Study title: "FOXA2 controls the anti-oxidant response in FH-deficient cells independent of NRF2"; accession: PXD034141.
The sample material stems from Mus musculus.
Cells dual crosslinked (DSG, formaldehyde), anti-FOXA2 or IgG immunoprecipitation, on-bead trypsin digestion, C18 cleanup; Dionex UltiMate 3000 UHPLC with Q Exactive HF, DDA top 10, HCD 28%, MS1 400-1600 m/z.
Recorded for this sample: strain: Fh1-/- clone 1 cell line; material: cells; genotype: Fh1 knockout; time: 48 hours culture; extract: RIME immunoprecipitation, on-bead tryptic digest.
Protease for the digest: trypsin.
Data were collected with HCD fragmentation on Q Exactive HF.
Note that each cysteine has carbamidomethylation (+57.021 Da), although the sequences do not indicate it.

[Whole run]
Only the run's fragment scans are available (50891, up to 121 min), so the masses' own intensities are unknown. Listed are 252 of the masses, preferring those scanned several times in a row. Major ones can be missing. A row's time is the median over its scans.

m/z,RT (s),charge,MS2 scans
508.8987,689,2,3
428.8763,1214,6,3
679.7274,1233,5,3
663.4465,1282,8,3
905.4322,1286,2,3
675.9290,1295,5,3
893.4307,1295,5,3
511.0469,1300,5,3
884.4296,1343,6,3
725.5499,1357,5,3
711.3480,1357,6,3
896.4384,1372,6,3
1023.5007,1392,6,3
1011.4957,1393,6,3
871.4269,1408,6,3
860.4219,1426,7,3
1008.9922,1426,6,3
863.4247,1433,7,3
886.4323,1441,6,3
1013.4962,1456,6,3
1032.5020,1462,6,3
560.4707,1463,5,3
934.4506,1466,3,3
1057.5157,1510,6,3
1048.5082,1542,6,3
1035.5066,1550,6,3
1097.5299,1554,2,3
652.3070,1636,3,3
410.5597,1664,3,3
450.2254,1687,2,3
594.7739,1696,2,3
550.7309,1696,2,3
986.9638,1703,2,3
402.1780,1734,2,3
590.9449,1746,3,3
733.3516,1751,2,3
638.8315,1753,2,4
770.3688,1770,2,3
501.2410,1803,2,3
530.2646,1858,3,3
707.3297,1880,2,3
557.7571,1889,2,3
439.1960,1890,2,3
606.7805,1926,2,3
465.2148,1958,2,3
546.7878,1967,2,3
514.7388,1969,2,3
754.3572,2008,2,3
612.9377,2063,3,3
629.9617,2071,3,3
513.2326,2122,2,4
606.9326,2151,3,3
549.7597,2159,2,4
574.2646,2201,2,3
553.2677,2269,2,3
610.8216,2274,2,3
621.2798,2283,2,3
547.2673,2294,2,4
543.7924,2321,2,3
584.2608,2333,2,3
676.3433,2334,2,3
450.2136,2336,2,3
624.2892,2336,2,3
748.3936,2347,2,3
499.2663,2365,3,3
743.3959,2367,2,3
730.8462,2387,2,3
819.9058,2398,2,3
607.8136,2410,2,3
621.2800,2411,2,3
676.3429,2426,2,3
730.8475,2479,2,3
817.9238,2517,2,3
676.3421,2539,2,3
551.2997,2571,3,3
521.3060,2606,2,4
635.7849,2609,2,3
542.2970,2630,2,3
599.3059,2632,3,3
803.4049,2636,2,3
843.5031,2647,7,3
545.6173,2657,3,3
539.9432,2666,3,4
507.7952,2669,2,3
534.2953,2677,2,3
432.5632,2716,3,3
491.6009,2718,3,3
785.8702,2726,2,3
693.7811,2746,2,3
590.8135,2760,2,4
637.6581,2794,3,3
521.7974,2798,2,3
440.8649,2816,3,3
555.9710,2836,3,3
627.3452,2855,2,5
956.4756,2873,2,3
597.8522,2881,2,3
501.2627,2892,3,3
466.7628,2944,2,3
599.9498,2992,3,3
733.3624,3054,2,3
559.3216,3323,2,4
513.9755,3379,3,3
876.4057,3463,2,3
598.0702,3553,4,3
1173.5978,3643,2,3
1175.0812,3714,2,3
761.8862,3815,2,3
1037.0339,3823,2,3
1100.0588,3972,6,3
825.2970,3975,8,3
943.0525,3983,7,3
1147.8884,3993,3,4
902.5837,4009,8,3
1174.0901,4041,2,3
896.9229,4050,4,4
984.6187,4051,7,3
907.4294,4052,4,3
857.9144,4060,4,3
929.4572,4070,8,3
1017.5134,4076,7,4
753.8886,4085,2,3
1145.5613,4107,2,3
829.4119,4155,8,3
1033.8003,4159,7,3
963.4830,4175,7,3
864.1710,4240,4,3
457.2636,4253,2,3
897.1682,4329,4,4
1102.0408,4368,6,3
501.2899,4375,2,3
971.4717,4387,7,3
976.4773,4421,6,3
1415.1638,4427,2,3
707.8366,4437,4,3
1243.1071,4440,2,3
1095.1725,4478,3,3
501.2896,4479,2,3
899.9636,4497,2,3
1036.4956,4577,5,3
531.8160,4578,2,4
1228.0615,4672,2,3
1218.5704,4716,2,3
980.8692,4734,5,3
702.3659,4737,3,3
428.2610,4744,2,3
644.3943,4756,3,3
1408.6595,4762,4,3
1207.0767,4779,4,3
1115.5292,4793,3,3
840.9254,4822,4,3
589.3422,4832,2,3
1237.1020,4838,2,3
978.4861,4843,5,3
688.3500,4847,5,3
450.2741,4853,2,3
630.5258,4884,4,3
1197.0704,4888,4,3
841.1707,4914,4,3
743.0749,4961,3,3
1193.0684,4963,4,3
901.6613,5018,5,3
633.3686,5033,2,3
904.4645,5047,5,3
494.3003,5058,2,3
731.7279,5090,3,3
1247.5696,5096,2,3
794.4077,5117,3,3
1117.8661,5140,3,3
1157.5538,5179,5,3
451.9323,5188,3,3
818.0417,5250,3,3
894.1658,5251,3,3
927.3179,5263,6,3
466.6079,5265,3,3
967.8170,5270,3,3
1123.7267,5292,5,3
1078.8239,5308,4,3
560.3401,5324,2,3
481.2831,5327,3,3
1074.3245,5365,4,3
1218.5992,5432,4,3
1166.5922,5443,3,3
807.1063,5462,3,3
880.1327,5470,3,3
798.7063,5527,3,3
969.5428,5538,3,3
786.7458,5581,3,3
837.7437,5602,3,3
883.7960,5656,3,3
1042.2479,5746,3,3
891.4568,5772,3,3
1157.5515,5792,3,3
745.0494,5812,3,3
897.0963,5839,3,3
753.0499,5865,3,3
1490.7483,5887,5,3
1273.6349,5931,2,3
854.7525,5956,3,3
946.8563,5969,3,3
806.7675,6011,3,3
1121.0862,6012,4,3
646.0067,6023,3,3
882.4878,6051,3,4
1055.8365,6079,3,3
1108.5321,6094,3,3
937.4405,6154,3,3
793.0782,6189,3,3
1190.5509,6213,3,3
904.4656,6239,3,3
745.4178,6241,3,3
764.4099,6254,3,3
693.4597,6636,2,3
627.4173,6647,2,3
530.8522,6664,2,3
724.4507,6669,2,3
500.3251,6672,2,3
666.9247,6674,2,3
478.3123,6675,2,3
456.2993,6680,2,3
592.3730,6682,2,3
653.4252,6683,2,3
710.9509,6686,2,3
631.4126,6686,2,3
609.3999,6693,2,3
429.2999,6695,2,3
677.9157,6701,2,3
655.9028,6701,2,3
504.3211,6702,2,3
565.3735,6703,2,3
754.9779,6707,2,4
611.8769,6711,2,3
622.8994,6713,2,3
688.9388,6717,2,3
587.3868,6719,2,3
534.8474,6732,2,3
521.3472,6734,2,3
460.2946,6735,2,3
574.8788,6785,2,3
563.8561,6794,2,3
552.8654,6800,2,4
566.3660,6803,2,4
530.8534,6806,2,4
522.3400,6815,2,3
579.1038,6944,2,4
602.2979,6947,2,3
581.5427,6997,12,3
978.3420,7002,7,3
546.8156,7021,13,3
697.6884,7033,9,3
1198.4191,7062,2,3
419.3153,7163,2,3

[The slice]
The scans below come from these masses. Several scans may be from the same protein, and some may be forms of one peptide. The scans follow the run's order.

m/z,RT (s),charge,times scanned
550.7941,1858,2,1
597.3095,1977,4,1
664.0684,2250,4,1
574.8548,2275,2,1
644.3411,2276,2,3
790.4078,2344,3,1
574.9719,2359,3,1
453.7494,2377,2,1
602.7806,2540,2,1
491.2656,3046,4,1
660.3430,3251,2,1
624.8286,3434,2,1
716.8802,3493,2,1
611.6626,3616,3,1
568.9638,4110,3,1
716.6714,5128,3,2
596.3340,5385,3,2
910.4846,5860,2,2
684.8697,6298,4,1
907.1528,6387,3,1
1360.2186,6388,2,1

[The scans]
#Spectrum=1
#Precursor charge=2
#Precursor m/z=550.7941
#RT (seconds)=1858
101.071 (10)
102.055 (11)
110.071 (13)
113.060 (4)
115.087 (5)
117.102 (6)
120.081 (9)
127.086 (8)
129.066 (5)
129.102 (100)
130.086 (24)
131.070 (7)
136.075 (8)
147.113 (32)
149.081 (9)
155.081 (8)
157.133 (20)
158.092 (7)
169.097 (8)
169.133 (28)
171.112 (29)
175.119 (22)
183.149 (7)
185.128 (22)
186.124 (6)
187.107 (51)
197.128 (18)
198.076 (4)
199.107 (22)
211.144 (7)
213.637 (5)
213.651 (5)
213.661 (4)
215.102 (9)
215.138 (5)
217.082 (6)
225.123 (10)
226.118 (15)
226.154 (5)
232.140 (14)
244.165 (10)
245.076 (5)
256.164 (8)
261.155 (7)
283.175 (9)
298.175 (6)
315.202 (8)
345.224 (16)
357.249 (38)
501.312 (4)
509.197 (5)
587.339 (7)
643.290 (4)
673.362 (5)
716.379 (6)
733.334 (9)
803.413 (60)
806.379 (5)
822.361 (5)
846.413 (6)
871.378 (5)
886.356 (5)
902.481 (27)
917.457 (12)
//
Best candidate: TPVSETEPLK 0.99
Peaks accounted for: {"102.055": "E immonium", "129.102": "y1-H2O", "130.086": "y1-NH3", "147.113": "y1", "171.112": "a2", "199.107": "b2", "298.175": "b3", "357.249": "y3", "587.339": "y5", "643.290": "int PVSETE", "716.379": "y6", "803.413": "y7", "902.481": "y8"}
Likely interfering peptide: LAALEQEEAK, charge 2, m/z 551.29; its peaks: b2 185.128, b3 256.164, y6 733.334, y7 846.413, y8 917.457

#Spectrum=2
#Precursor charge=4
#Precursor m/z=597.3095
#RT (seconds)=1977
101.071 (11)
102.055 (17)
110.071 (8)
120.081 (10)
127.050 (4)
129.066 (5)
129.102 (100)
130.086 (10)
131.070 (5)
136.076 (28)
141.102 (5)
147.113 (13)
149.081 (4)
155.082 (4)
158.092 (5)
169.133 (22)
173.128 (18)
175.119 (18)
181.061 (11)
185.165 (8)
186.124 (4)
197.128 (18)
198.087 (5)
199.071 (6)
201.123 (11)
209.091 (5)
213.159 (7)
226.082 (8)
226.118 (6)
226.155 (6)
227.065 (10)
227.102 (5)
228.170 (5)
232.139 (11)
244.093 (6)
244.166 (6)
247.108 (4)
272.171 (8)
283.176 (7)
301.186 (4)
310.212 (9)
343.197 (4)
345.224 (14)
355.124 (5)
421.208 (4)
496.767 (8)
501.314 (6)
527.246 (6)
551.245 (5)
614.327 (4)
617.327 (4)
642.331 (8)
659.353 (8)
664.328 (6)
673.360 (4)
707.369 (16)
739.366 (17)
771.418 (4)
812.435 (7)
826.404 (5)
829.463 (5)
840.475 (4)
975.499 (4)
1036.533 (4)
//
Best candidate: QDEPVIVKPM(ox)PGRPNTQNPPR 0.90
Peaks accounted for: {"101.071": "a1", "102.055": "E immonium", "158.092": "y1-NH3", "175.119": "y1", "226.082": "b2-H2O", "227.065": "b2-NH3", "244.093": "b2", "272.171": "y2", "355.124": "b3-H2O", "551.245": "b5-H2O", "617.327": "y11++", "664.328": "b6-H2O", "707.369": "y13-CH4SO++", "739.366": "y13++", "826.404": "y7"}

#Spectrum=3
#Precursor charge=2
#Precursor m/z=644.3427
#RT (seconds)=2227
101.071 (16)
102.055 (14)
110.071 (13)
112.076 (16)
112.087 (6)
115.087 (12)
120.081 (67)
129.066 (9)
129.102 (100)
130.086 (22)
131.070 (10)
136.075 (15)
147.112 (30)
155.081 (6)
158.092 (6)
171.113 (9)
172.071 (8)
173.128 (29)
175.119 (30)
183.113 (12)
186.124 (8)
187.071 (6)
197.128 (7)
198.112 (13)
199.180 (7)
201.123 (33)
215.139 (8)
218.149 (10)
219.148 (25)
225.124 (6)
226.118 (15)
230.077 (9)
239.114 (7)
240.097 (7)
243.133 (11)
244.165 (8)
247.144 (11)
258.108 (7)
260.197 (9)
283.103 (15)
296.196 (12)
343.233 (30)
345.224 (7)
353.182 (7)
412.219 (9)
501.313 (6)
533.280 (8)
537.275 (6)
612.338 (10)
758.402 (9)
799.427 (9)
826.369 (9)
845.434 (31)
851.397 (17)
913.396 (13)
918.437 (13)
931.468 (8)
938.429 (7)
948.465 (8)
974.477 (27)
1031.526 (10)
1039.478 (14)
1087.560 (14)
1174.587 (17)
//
Best candidate: ISLESSQAEPVK 0.99
Peaks accounted for: {"101.071": "Q immonium", "102.055": "E immonium", "129.102": "y1-H2O", "130.086": "y1-NH3", "147.112": "y1", "173.128": "a2", "183.113": "b2-H2O", "201.123": "b2", "296.196": "b3-H2O", "343.233": "y3", "758.402": "y7", "845.434": "y8", "974.477": "y9", "1087.560": "y10", "1174.587": "y11"}

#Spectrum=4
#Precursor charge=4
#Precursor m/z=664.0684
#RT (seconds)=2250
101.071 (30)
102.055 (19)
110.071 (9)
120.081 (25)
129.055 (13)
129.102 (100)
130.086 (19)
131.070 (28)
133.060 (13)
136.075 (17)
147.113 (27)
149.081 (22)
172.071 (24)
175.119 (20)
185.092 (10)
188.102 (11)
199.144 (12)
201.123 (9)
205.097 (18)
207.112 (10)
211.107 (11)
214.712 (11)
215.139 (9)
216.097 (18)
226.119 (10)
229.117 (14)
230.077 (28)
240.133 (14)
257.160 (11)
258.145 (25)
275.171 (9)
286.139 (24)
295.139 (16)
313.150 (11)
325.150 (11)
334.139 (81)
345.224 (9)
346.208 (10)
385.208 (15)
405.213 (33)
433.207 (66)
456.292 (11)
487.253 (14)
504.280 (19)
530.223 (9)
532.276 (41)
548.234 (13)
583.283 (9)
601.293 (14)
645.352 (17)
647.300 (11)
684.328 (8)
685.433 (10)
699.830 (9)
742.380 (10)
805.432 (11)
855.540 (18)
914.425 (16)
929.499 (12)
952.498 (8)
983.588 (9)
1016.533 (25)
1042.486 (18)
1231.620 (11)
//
Best candidate: NTQKEPISDNQGMEEFKESSVQK 0.90
Peaks accounted for: {"101.071": "Q immonium", "102.055": "E immonium", "120.081": "F immonium", "129.102": "y1-H2O", "130.086": "y1-NH3", "147.113": "y1", "188.102": "a2", "216.097": "b2", "257.160": "y2-H2O", "258.145": "y2-NH3", "275.171": "y2", "532.276": "y9-H2O++", "583.283": "b5-H2O", "601.293": "b5", "699.830": "y12++", "805.432": "y7", "952.498": "y8"}

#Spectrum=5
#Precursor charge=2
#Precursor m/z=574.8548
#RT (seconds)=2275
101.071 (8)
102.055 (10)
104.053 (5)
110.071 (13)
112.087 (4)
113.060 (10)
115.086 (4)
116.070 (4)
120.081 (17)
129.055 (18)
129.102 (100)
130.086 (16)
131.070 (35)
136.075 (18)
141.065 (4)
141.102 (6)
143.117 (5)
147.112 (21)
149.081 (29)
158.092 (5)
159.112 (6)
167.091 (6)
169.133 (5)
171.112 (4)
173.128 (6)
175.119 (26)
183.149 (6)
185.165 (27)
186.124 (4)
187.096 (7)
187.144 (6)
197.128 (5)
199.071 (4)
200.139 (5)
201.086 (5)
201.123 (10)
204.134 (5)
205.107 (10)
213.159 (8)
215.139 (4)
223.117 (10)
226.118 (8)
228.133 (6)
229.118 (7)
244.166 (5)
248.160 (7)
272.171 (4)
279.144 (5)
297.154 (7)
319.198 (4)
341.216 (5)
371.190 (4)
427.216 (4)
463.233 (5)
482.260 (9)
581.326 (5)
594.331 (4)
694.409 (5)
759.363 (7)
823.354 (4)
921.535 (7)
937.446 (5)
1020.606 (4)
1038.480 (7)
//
Best candidate: KVNIIVYATK 0.99
Peaks accounted for: {"129.102": "y1-H2O", "130.086": "y1-NH3", "136.075": "Y immonium", "147.112": "y1", "248.160": "y2", "319.198": "y3", "482.260": "y4", "581.326": "y5", "694.409": "y6", "921.535": "y8", "1020.606": "y9"}

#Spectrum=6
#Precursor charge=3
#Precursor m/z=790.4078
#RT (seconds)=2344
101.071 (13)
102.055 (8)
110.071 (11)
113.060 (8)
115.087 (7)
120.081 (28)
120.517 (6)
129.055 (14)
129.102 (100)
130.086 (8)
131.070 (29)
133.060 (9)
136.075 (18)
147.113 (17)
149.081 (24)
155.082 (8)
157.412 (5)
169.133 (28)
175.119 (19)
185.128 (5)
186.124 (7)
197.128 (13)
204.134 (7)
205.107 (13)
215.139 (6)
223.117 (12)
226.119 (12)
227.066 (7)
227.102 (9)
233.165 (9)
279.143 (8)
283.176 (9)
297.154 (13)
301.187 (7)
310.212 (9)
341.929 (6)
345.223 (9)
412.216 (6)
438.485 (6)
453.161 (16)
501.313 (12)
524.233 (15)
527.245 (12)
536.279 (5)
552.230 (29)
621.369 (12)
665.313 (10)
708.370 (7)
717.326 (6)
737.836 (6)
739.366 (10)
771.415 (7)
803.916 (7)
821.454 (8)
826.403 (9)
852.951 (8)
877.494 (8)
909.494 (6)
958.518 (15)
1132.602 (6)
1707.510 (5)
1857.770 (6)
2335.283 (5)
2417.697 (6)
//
Best candidate: (pyro)-QDEPVIVKPM(ox)PGRPNTQNPPR 0.90
Peaks accounted for: {"101.071": "Q immonium", "102.055": "E immonium", "175.119": "y1", "227.066": "b2", "453.161": "b4", "524.233": "a5", "552.230": "b5", "665.313": "b6", "739.366": "y13++", "852.951": "y15++", "877.494": "y16-CH4SO++", "909.494": "y16++"}

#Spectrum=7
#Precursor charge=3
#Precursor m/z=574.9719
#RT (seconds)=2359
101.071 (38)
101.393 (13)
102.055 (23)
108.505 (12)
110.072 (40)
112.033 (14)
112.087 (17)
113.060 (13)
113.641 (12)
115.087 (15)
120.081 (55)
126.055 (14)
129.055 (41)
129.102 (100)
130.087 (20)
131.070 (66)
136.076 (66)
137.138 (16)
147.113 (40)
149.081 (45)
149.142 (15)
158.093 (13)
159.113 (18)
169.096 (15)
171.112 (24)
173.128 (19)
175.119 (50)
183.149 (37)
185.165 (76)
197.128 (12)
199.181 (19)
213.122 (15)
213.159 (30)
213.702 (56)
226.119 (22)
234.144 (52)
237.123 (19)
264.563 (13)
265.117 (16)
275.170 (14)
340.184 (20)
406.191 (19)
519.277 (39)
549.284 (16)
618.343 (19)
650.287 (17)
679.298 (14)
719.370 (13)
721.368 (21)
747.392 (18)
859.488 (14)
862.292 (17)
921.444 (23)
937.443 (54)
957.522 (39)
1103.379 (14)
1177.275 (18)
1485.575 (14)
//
Best candidate: THKDGVQPLEVLGDSK 0.90
Peaks accounted for: {"101.071": "Q immonium", "102.055": "E immonium", "110.072": "H immonium", "129.102": "y1-H2O", "130.087": "y1-NH3", "147.113": "y1", "234.144": "y2", "406.191": "y4", "519.277": "y5", "618.343": "y6", "747.392": "y7", "957.522": "y9"}

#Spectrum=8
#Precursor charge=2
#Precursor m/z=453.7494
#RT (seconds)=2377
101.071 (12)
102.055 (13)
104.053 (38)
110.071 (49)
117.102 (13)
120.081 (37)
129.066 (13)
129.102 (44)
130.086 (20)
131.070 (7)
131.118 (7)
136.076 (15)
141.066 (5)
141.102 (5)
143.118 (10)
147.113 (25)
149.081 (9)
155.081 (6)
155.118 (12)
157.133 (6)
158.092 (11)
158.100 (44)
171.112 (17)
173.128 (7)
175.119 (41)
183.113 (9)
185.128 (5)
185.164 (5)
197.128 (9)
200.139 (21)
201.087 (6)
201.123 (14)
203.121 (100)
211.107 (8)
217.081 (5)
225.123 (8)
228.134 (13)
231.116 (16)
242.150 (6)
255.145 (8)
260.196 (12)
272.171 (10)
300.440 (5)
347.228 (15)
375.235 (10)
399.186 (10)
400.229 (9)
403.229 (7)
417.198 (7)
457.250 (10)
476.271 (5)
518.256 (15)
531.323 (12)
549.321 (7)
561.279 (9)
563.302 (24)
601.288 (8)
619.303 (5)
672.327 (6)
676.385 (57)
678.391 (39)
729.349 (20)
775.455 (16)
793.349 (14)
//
Best candidate: MVLSESLK 0.99
Peaks accounted for: {"102.055": "E immonium", "104.053": "M immonium", "129.102": "y1-H2O", "130.086": "y1-NH3", "147.113": "y1", "203.121": "a2", "231.116": "b2", "260.196": "y2", "347.228": "y3", "417.198": "int LSES", "476.271": "y4", "563.302": "y5", "676.385": "y6", "775.455": "y7"}

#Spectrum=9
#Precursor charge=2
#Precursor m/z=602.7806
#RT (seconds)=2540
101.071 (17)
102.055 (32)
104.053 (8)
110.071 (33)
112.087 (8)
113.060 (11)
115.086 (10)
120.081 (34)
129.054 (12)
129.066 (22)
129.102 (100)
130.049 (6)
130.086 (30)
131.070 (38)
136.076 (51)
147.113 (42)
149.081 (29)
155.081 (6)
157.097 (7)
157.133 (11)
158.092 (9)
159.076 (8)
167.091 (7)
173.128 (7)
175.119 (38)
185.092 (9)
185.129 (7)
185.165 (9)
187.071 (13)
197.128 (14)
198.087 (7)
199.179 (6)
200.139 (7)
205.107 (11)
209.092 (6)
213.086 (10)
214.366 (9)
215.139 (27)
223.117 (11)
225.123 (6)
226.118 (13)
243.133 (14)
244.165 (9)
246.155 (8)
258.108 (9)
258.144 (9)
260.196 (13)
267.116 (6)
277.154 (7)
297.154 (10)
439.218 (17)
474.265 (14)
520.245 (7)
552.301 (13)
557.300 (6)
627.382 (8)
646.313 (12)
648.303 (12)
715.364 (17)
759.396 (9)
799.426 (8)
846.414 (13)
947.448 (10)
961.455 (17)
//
Best candidate: AGETMYLYEK 0.99
Peaks accounted for: {"101.071": "a2", "102.055": "E immonium", "104.053": "M immonium", "129.066": "b2", "129.102": "y1-H2O", "130.086": "y1-NH3", "136.076": "Y immonium", "147.113": "y1", "258.108": "b3", "258.144": "y2-H2O", "439.218": "y3", "552.301": "y4", "715.364": "y5", "947.448": "y7"}

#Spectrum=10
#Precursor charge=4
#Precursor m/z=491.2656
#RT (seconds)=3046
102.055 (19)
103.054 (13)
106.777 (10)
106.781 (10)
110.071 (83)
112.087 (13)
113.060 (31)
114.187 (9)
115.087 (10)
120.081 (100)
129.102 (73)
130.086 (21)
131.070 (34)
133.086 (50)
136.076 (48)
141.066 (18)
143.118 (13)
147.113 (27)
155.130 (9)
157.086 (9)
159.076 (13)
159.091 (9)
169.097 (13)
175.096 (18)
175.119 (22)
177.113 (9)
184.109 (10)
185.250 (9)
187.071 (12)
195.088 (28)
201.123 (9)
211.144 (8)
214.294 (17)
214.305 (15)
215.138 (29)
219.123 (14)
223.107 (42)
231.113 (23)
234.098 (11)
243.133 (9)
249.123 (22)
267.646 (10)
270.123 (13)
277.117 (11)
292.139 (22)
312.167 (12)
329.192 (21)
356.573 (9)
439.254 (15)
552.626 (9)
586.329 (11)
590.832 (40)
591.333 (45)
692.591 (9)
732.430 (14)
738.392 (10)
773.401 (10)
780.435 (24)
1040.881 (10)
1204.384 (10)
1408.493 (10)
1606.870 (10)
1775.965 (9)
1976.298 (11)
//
Best candidate: EFLPGHTPFRPPGSLGPR 0.90
Peaks accounted for: {"102.055": "a1", "110.071": "H immonium", "112.087": "R-NH3 immonium", "120.081": "F immonium", "175.119": "y1", "249.123": "a2", "277.117": "b2", "292.139": "int PGH", "312.167": "y3-NH3", "329.192": "y3", "586.329": "y6", "590.832": "y11++", "591.333": "y11++ isotope", "738.392": "y14++", "780.435": "y8"}

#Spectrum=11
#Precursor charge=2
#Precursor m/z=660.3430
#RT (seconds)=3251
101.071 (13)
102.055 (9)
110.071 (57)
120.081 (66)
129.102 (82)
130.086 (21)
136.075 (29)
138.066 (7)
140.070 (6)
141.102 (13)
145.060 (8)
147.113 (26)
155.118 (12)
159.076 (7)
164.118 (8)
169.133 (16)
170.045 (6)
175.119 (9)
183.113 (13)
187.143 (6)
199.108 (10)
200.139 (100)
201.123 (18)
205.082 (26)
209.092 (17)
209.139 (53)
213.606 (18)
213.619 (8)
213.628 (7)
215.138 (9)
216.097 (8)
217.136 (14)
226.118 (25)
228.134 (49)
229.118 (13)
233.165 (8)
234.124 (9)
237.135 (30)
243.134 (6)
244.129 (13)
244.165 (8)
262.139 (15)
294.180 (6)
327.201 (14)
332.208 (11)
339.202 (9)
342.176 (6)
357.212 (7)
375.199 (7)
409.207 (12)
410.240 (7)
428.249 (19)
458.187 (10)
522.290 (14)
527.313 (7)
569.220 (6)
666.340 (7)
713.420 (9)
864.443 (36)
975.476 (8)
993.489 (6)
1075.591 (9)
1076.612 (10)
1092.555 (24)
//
Best candidate: NIVEPTSGDLFK 0.99
Peaks accounted for: {"102.055": "E immonium", "120.081": "F immonium", "129.102": "y1-H2O", "130.086": "y1-NH3", "147.113": "y1", "200.139": "a2", "228.134": "b2", "294.180": "y2", "327.201": "b3", "458.187": "int PTSGD", "522.290": "y4", "666.340": "y6", "864.443": "y8", "975.476": "y9-H2O", "993.489": "y9", "1092.555": "y10"}

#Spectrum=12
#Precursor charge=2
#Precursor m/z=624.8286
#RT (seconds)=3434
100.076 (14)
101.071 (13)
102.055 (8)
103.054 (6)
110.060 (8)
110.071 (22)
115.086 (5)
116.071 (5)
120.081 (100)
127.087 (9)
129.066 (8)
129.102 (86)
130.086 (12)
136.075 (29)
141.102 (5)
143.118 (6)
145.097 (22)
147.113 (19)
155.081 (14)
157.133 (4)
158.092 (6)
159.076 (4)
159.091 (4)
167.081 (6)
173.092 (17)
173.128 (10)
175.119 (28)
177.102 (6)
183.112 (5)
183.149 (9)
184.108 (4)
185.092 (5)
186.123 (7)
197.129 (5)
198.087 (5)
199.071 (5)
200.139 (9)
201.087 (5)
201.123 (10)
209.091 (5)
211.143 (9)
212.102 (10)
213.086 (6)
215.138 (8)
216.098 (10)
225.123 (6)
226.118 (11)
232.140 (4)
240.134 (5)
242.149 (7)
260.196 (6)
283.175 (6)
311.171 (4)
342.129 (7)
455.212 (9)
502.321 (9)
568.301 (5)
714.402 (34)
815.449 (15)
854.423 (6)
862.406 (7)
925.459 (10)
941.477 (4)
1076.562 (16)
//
Best candidate: ATGGFTPDELLK 0.99
Peaks accounted for: {"102.055": "E immonium", "120.081": "F immonium", "129.102": "y1-H2O", "130.086": "y1-NH3", "145.097": "a2", "147.113": "y1", "155.081": "b2-H2O", "173.092": "b2", "198.087": "int TGG-H2O", "212.102": "b3-H2O", "216.098": "int TGG", "260.196": "y2", "342.129": "int PDE", "455.212": "int PDEL", "502.321": "y4", "568.301": "int PDELL", "714.402": "y6", "815.449": "y7", "1076.562": "y10"}

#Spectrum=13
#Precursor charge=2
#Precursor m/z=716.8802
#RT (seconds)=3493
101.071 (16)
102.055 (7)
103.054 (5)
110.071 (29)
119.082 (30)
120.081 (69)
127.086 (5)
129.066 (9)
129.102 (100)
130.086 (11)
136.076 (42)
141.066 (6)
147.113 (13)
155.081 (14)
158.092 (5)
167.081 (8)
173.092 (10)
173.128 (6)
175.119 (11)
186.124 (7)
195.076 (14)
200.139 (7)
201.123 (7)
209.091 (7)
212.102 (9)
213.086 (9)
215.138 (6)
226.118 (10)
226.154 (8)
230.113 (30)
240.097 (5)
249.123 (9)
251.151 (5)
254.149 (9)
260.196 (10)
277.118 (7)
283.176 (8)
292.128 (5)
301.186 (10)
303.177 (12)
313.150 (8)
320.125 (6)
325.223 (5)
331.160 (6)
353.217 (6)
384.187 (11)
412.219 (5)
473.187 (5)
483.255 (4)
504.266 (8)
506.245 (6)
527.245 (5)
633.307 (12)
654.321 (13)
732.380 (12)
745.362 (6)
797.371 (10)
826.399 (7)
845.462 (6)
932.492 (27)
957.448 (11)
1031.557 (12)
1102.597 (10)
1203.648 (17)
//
Best candidate: TQTAVSIVEEDLK 0.99
Peaks accounted for: {"101.071": "Q immonium", "102.055": "E immonium", "129.102": "y1-H2O", "130.086": "y1-NH3", "147.113": "y1", "212.102": "b2-H2O", "213.086": "b2-NH3", "230.113": "b2", "260.196": "y2", "313.150": "b3-H2O", "331.160": "b3", "384.187": "b4-H2O", "473.187": "int VEED", "483.255": "b5-H2O", "504.266": "y4", "633.307": "y5", "732.380": "y6", "845.462": "y7", "932.492": "y8", "1031.557": "y9", "1102.597": "y10", "1203.648": "y11"}

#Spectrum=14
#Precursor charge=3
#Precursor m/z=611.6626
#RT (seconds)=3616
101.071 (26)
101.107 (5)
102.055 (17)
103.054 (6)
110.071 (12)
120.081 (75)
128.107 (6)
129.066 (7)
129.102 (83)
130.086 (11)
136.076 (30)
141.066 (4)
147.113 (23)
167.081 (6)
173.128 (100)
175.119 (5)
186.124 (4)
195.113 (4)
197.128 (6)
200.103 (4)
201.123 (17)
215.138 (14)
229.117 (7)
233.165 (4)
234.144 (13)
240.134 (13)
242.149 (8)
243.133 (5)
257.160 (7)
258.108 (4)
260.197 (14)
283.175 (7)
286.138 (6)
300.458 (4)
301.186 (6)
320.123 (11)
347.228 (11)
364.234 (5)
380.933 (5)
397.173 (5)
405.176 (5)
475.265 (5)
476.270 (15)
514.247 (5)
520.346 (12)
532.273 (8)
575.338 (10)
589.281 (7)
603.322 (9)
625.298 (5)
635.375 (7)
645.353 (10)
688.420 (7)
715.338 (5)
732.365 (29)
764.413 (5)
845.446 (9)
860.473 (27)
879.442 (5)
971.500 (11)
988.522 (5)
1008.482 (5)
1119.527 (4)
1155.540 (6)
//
Best candidate: KQAFQELQGDLVELSK 0.99
Peaks accounted for: {"101.071": "Q immonium", "101.107": "a1", "102.055": "E immonium", "120.081": "b2-H2O++", "129.102": "y1-H2O", "130.086": "y1-NH3", "147.113": "y1", "234.144": "y2", "240.134": "b2-NH3", "257.160": "b2", "286.138": "int GDL", "347.228": "y3", "405.176": "int FQE", "475.265": "b4", "476.270": "y4", "575.338": "y5", "603.322": "b5", "688.420": "y6", "715.338": "b6-NH3", "732.365": "b6", "845.446": "b7", "860.473": "y8", "971.500": "y9-NH3", "988.522": "y9"}

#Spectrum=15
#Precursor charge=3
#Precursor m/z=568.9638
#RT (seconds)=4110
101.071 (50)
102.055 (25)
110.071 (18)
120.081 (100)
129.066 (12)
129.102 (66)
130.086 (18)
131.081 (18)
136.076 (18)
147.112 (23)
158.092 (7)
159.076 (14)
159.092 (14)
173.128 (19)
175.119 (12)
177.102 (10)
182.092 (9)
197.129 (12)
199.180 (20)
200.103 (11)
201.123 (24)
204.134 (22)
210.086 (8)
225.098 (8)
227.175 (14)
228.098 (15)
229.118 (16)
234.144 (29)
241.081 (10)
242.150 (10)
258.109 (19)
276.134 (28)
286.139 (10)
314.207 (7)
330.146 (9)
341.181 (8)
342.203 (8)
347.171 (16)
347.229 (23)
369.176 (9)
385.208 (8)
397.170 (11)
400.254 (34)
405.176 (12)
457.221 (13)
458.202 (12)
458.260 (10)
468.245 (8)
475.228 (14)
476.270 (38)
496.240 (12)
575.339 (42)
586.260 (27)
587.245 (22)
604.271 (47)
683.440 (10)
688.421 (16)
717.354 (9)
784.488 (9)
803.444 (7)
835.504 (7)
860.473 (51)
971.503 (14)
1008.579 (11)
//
Relative to scan 14, this peptide measures about 128.10 Da lighter. Recurring here: that scan's y1, y2, y3, y4, y5, y6 and y8. Moved by the same mass: that scan's b4 to 347.171 (b3 here), b5 to 475.228 (b4 here), b6 to 604.271 (b5 here), b7 to 717.354 (b6 here).
Best candidate: QAFQELQGDLVELSK 0.99
Peaks accounted for: {"101.071": "a1", "102.055": "E immonium", "120.081": "F immonium", "129.102": "y1-H2O", "130.086": "y1-NH3", "147.112": "y1", "173.128": "int LS-CO", "182.092": "b2-H2O", "200.103": "b2", "201.123": "int LS", "229.118": "int DL", "234.144": "y2", "242.150": "int LQ", "258.109": "int QE", "276.134": "int FQ", "286.139": "int GDL", "330.146": "b3-NH3", "342.203": "int LVE", "347.171": "b3", "347.229": "y3", "385.208": "int GDLV", "405.176": "int FQE", "457.221": "b4-H2O", "458.202": "b4-NH3", "458.260": "y4-H2O", "475.228": "b4", "476.270": "y4", "575.339": "y5", "586.260": "b5-H2O", "587.245": "b5-NH3", "604.271": "b5", "688.421": "y6", "717.354": "b6", "803.444": "y7", "860.473": "y8", "971.503": "y9-NH3"}

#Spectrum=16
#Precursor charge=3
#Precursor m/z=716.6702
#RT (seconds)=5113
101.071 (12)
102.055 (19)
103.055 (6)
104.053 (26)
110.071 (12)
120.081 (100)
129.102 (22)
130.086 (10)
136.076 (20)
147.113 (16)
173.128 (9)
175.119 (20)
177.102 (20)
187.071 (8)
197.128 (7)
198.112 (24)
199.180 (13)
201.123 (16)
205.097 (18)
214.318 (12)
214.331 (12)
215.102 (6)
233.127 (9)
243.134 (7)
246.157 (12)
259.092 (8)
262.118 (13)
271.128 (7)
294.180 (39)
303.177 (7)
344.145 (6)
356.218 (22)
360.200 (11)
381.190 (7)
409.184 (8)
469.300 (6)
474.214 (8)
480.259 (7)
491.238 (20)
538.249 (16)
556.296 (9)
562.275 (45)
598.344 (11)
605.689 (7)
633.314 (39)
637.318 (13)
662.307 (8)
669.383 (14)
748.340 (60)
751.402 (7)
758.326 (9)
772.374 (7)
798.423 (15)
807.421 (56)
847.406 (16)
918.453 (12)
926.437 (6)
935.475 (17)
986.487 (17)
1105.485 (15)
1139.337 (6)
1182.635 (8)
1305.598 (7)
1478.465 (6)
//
Best candidate: unidentified

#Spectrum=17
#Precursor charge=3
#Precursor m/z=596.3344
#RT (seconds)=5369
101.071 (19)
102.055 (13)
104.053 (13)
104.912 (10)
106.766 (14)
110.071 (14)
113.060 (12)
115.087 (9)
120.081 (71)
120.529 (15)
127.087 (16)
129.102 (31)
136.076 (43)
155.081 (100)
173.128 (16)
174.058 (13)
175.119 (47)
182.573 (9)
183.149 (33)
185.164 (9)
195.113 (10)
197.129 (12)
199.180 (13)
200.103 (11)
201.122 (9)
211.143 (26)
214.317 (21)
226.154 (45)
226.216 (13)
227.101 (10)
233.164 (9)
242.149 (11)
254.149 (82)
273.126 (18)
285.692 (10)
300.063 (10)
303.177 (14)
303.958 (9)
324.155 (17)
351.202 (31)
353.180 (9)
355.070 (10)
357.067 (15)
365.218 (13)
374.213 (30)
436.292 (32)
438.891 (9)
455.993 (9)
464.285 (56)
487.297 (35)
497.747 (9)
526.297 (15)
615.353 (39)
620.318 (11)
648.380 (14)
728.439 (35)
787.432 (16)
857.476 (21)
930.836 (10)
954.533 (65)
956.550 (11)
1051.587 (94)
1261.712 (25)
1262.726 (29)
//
Best candidate: (ac)-MVPGVPLPPEIQLAQR 0.99
Peaks accounted for: {"101.071": "Q immonium", "102.055": "E immonium", "104.053": "M immonium", "174.058": "b1", "175.119": "y1", "254.149": "int VPG", "273.126": "b2", "303.177": "y2", "324.155": "int PPE", "351.202": "int PGVP", "374.213": "y3", "464.285": "int PGVPL", "487.297": "y4", "526.297": "y9++", "615.353": "y5", "728.439": "y6", "857.476": "y7", "954.533": "y8", "1051.587": "y9", "1261.712": "y11", "1262.726": "y11 isotope"}

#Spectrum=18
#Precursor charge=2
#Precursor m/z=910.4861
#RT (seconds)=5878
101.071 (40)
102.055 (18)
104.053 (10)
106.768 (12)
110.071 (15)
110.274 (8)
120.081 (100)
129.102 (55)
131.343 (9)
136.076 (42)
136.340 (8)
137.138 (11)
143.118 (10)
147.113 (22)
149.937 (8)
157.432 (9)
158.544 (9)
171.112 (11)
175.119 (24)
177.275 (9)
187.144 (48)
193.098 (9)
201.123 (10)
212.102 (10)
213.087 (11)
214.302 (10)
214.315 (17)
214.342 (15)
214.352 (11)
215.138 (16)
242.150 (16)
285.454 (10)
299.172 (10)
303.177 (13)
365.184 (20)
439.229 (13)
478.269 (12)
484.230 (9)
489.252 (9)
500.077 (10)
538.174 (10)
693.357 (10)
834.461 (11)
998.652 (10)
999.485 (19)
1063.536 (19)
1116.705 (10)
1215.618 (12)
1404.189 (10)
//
Best candidate: not identified

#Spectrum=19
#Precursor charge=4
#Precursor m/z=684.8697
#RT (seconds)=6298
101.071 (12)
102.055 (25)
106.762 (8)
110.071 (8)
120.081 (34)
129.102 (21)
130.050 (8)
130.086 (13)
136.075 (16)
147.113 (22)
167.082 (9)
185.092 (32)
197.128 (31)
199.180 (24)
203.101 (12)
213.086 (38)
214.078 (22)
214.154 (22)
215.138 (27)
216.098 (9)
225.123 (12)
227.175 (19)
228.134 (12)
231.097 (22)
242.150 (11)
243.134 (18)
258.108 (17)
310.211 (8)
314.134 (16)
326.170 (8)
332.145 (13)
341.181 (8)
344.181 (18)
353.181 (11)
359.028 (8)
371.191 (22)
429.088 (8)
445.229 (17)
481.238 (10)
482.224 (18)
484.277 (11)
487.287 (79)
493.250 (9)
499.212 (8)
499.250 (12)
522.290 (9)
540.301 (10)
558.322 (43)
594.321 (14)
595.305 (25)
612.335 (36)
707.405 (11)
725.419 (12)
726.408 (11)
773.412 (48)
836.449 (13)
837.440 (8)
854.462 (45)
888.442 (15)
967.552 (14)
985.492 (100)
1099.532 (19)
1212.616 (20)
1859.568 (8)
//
Best candidate: QIEQLLELLTTEILNPDSQAPSGVK 0.99
Peaks accounted for: {"101.071": "a1", "102.055": "E immonium", "129.102": "y1-H2O", "130.086": "y1-NH3", "147.113": "y1", "167.082": "int PS-H2O", "185.092": "int PS", "197.128": "int LT-H2O", "199.180": "int LL-CO", "203.101": "int TT", "213.086": "int PD", "214.154": "a2", "215.138": "int LT", "216.098": "int SQ", "225.123": "b2-NH3", "227.175": "int LL", "228.134": "int LN", "231.097": "int TE", "242.150": "b2", "243.134": "int IE", "258.108": "int EQ", "314.134": "int TTE-H2O", "326.170": "int TEI-H2O", "332.145": "int TTE", "341.181": "int PSGV", "344.181": "int TEI", "353.181": "b3-H2O", "371.191": "b3", "445.229": "int LTTE", "481.238": "b4-H2O", "482.224": "b4-NH3", "484.277": "int IEQL", "487.287": "y5", "493.250": "y10++", "499.212": "int PDSQA", "499.250": "b4", "558.322": "y6", "594.321": "b5-H2O", "595.305": "b5-NH3", "612.335": "b5", "707.405": "b6-H2O", "725.419": "b6", "773.412": "y8", "836.449": "b7-H2O", "837.440": "b7-NH3", "854.462": "b7", "888.442": "y9", "967.552": "b8", "985.492": "y10", "1099.532": "y11", "1212.616": "y12"}

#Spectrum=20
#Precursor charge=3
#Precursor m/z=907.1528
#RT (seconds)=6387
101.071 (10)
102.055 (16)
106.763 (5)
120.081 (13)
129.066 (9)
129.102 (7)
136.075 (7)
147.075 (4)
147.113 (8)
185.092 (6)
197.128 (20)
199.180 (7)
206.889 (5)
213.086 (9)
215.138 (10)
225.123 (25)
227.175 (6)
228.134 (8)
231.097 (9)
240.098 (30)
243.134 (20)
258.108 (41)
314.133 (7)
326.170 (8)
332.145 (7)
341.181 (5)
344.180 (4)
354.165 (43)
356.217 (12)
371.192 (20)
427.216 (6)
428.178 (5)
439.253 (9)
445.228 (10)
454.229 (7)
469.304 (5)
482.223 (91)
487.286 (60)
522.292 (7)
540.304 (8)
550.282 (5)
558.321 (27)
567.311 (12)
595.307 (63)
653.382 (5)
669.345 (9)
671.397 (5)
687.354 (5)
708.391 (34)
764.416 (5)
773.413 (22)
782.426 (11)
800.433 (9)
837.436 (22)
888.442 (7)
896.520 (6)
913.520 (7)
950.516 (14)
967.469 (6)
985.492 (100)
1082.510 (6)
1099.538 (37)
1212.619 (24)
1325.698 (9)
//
Relative to scan 19, this peptide measures about 17.01 Da lighter. The peaks in common include that scan's y1, y5, y6, y8, y9, y10, y11 and y12. Moved by the same mass: scan 19's b6 to 708.391, b7 to 837.436.
Best candidate: (pyro)-QIEQLLELLTTEILNPDSQAPSGVK 0.99
Peaks accounted for: {"101.071": "Q immonium", "102.055": "E immonium", "129.102": "y1-H2O", "147.113": "y1", "185.092": "int PS", "197.128": "a2", "199.180": "int LL-CO", "213.086": "int PD", "215.138": "int LT", "225.123": "b2", "227.175": "int LL", "228.134": "int LN", "231.097": "int TE", "240.098": "int EQ-H2O", "243.134": "int IE", "258.108": "int EQ", "314.133": "int TTE-H2O", "326.170": "a3", "332.145": "int TTE", "341.181": "int PSGV", "344.180": "int TEI", "354.165": "b3", "356.217": "int LLE", "371.192": "int IEQ", "428.178": "int PDSQ", "445.228": "int LTTE", "454.229": "a4", "469.304": "int LLEL", "482.223": "b4", "487.286": "y5", "558.321": "y6", "567.311": "a5", "595.307": "b5", "708.391": "b6", "773.413": "y8", "837.436": "b7", "888.442": "y9", "950.516": "b8", "985.492": "y10", "1082.510": "y11-NH3", "1099.538": "y11", "1212.619": "y12", "1325.698": "y13"}

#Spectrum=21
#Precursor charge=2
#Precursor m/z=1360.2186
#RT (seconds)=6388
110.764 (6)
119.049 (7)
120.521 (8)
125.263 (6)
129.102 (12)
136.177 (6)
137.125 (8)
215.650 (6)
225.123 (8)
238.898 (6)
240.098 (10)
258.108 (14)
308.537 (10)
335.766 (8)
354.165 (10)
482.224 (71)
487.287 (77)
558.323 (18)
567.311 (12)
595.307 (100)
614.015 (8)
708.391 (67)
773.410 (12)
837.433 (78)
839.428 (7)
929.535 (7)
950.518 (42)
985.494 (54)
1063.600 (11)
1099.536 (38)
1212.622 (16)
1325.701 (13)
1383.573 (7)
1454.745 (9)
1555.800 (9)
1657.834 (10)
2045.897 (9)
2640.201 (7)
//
Same neutral mass as scan 20, at another charge and at about the same time. Recurring here: scan 20's b8, y5, y6, y8, y10, y11, y12 and y13.
Best candidate: (pyro)-QIEQLLELLTTEILNPDSQAPSGVK 0.99
Peaks accounted for: {"129.102": "y1-H2O", "225.123": "b2", "240.098": "int EQ-H2O", "258.108": "int EQ", "354.165": "b3", "482.224": "b4", "487.287": "y5", "558.323": "y6", "567.311": "a5", "595.307": "b5", "708.391": "b6", "773.410": "y8", "837.433": "b7", "950.518": "b8", "985.494": "y10", "1063.600": "b9", "1099.536": "y11", "1212.622": "y12", "1325.701": "y13", "1454.745": "y14", "1555.800": "y15"}

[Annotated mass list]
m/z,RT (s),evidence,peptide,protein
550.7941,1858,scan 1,TPVSETEPLK,Mki67
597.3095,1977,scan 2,QDEPVIVKPM(ox)PGRPNTQNPPR,Mia3
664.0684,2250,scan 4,NTQKEPISDNQGMEEFKESSVQK,Mki67
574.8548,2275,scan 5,KVNIIVYATK,Mki67
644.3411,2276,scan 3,ISLESSQAEPVK,Mki67
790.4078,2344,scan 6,(pyro)-QDEPVIVKPM(ox)PGRPNTQNPPR,Mia3
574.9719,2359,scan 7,THKDGVQPLEVLGDSK,Mki67
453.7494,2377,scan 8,MVLSESLK,Rrp1
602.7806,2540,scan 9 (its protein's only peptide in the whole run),AGETMYLYEK,Ect2 (rests on one peptide)
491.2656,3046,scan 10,EFLPGHTPFRPPGSLGPR,Mia3
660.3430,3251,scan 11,NIVEPTSGDLFK,Mki67
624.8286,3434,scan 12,ATGGFTPDELLK,Rrp1
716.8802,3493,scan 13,TQTAVSIVEEDLK,Mia3
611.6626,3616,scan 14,KQAFQELQGDLVELSK,Pum3
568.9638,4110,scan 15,QAFQELQGDLVELSK,Pum3
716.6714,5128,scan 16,unknown,-
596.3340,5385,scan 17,(ac)-MVPGVPLPPEIQLAQR,Rrp1
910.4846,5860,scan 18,unknown,-
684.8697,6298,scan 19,QIEQLLELLTTEILNPDSQAPSGVK,Rrp1
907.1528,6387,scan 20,(pyro)-QIEQLLELLTTEILNPDSQAPSGVK,Rrp1
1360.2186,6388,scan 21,(pyro)-QIEQLLELLTTEILNPDSQAPSGVK,Rrp1

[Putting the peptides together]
- Scans 1, 3, 4, 5, 7 and 11: 6 peptides of Proliferation marker protein Ki-67 (Mki67, E9PVX6). These scans cover residues 187-198, 797-806, 945-954, 1231-1242, 2585-2607 and 2850-2865 of its 3177 residues.
- Scans 2, 6, 10 and 13: 3 peptides of Transport and Golgi organization protein 1 homolog (Mia3, Q8BI84). These scans cover residues 1487-1499, 1664-1684 and 1856-1873 of its 1930 residues.
- Scans 8, 12, 17, 19, 20 and 21: 4 peptides of Ribosomal RNA processing protein 1 homolog A (Rrp1, P56183). These scans cover residues 1-16, 43-54, 124-131 and 142-166 of its 494 residues.
- Scans 14 and 15: 2 peptides of Pumilio homolog 3 (Pum3, Q8BKS9). These scans cover residues 195-210 of its 647 residues.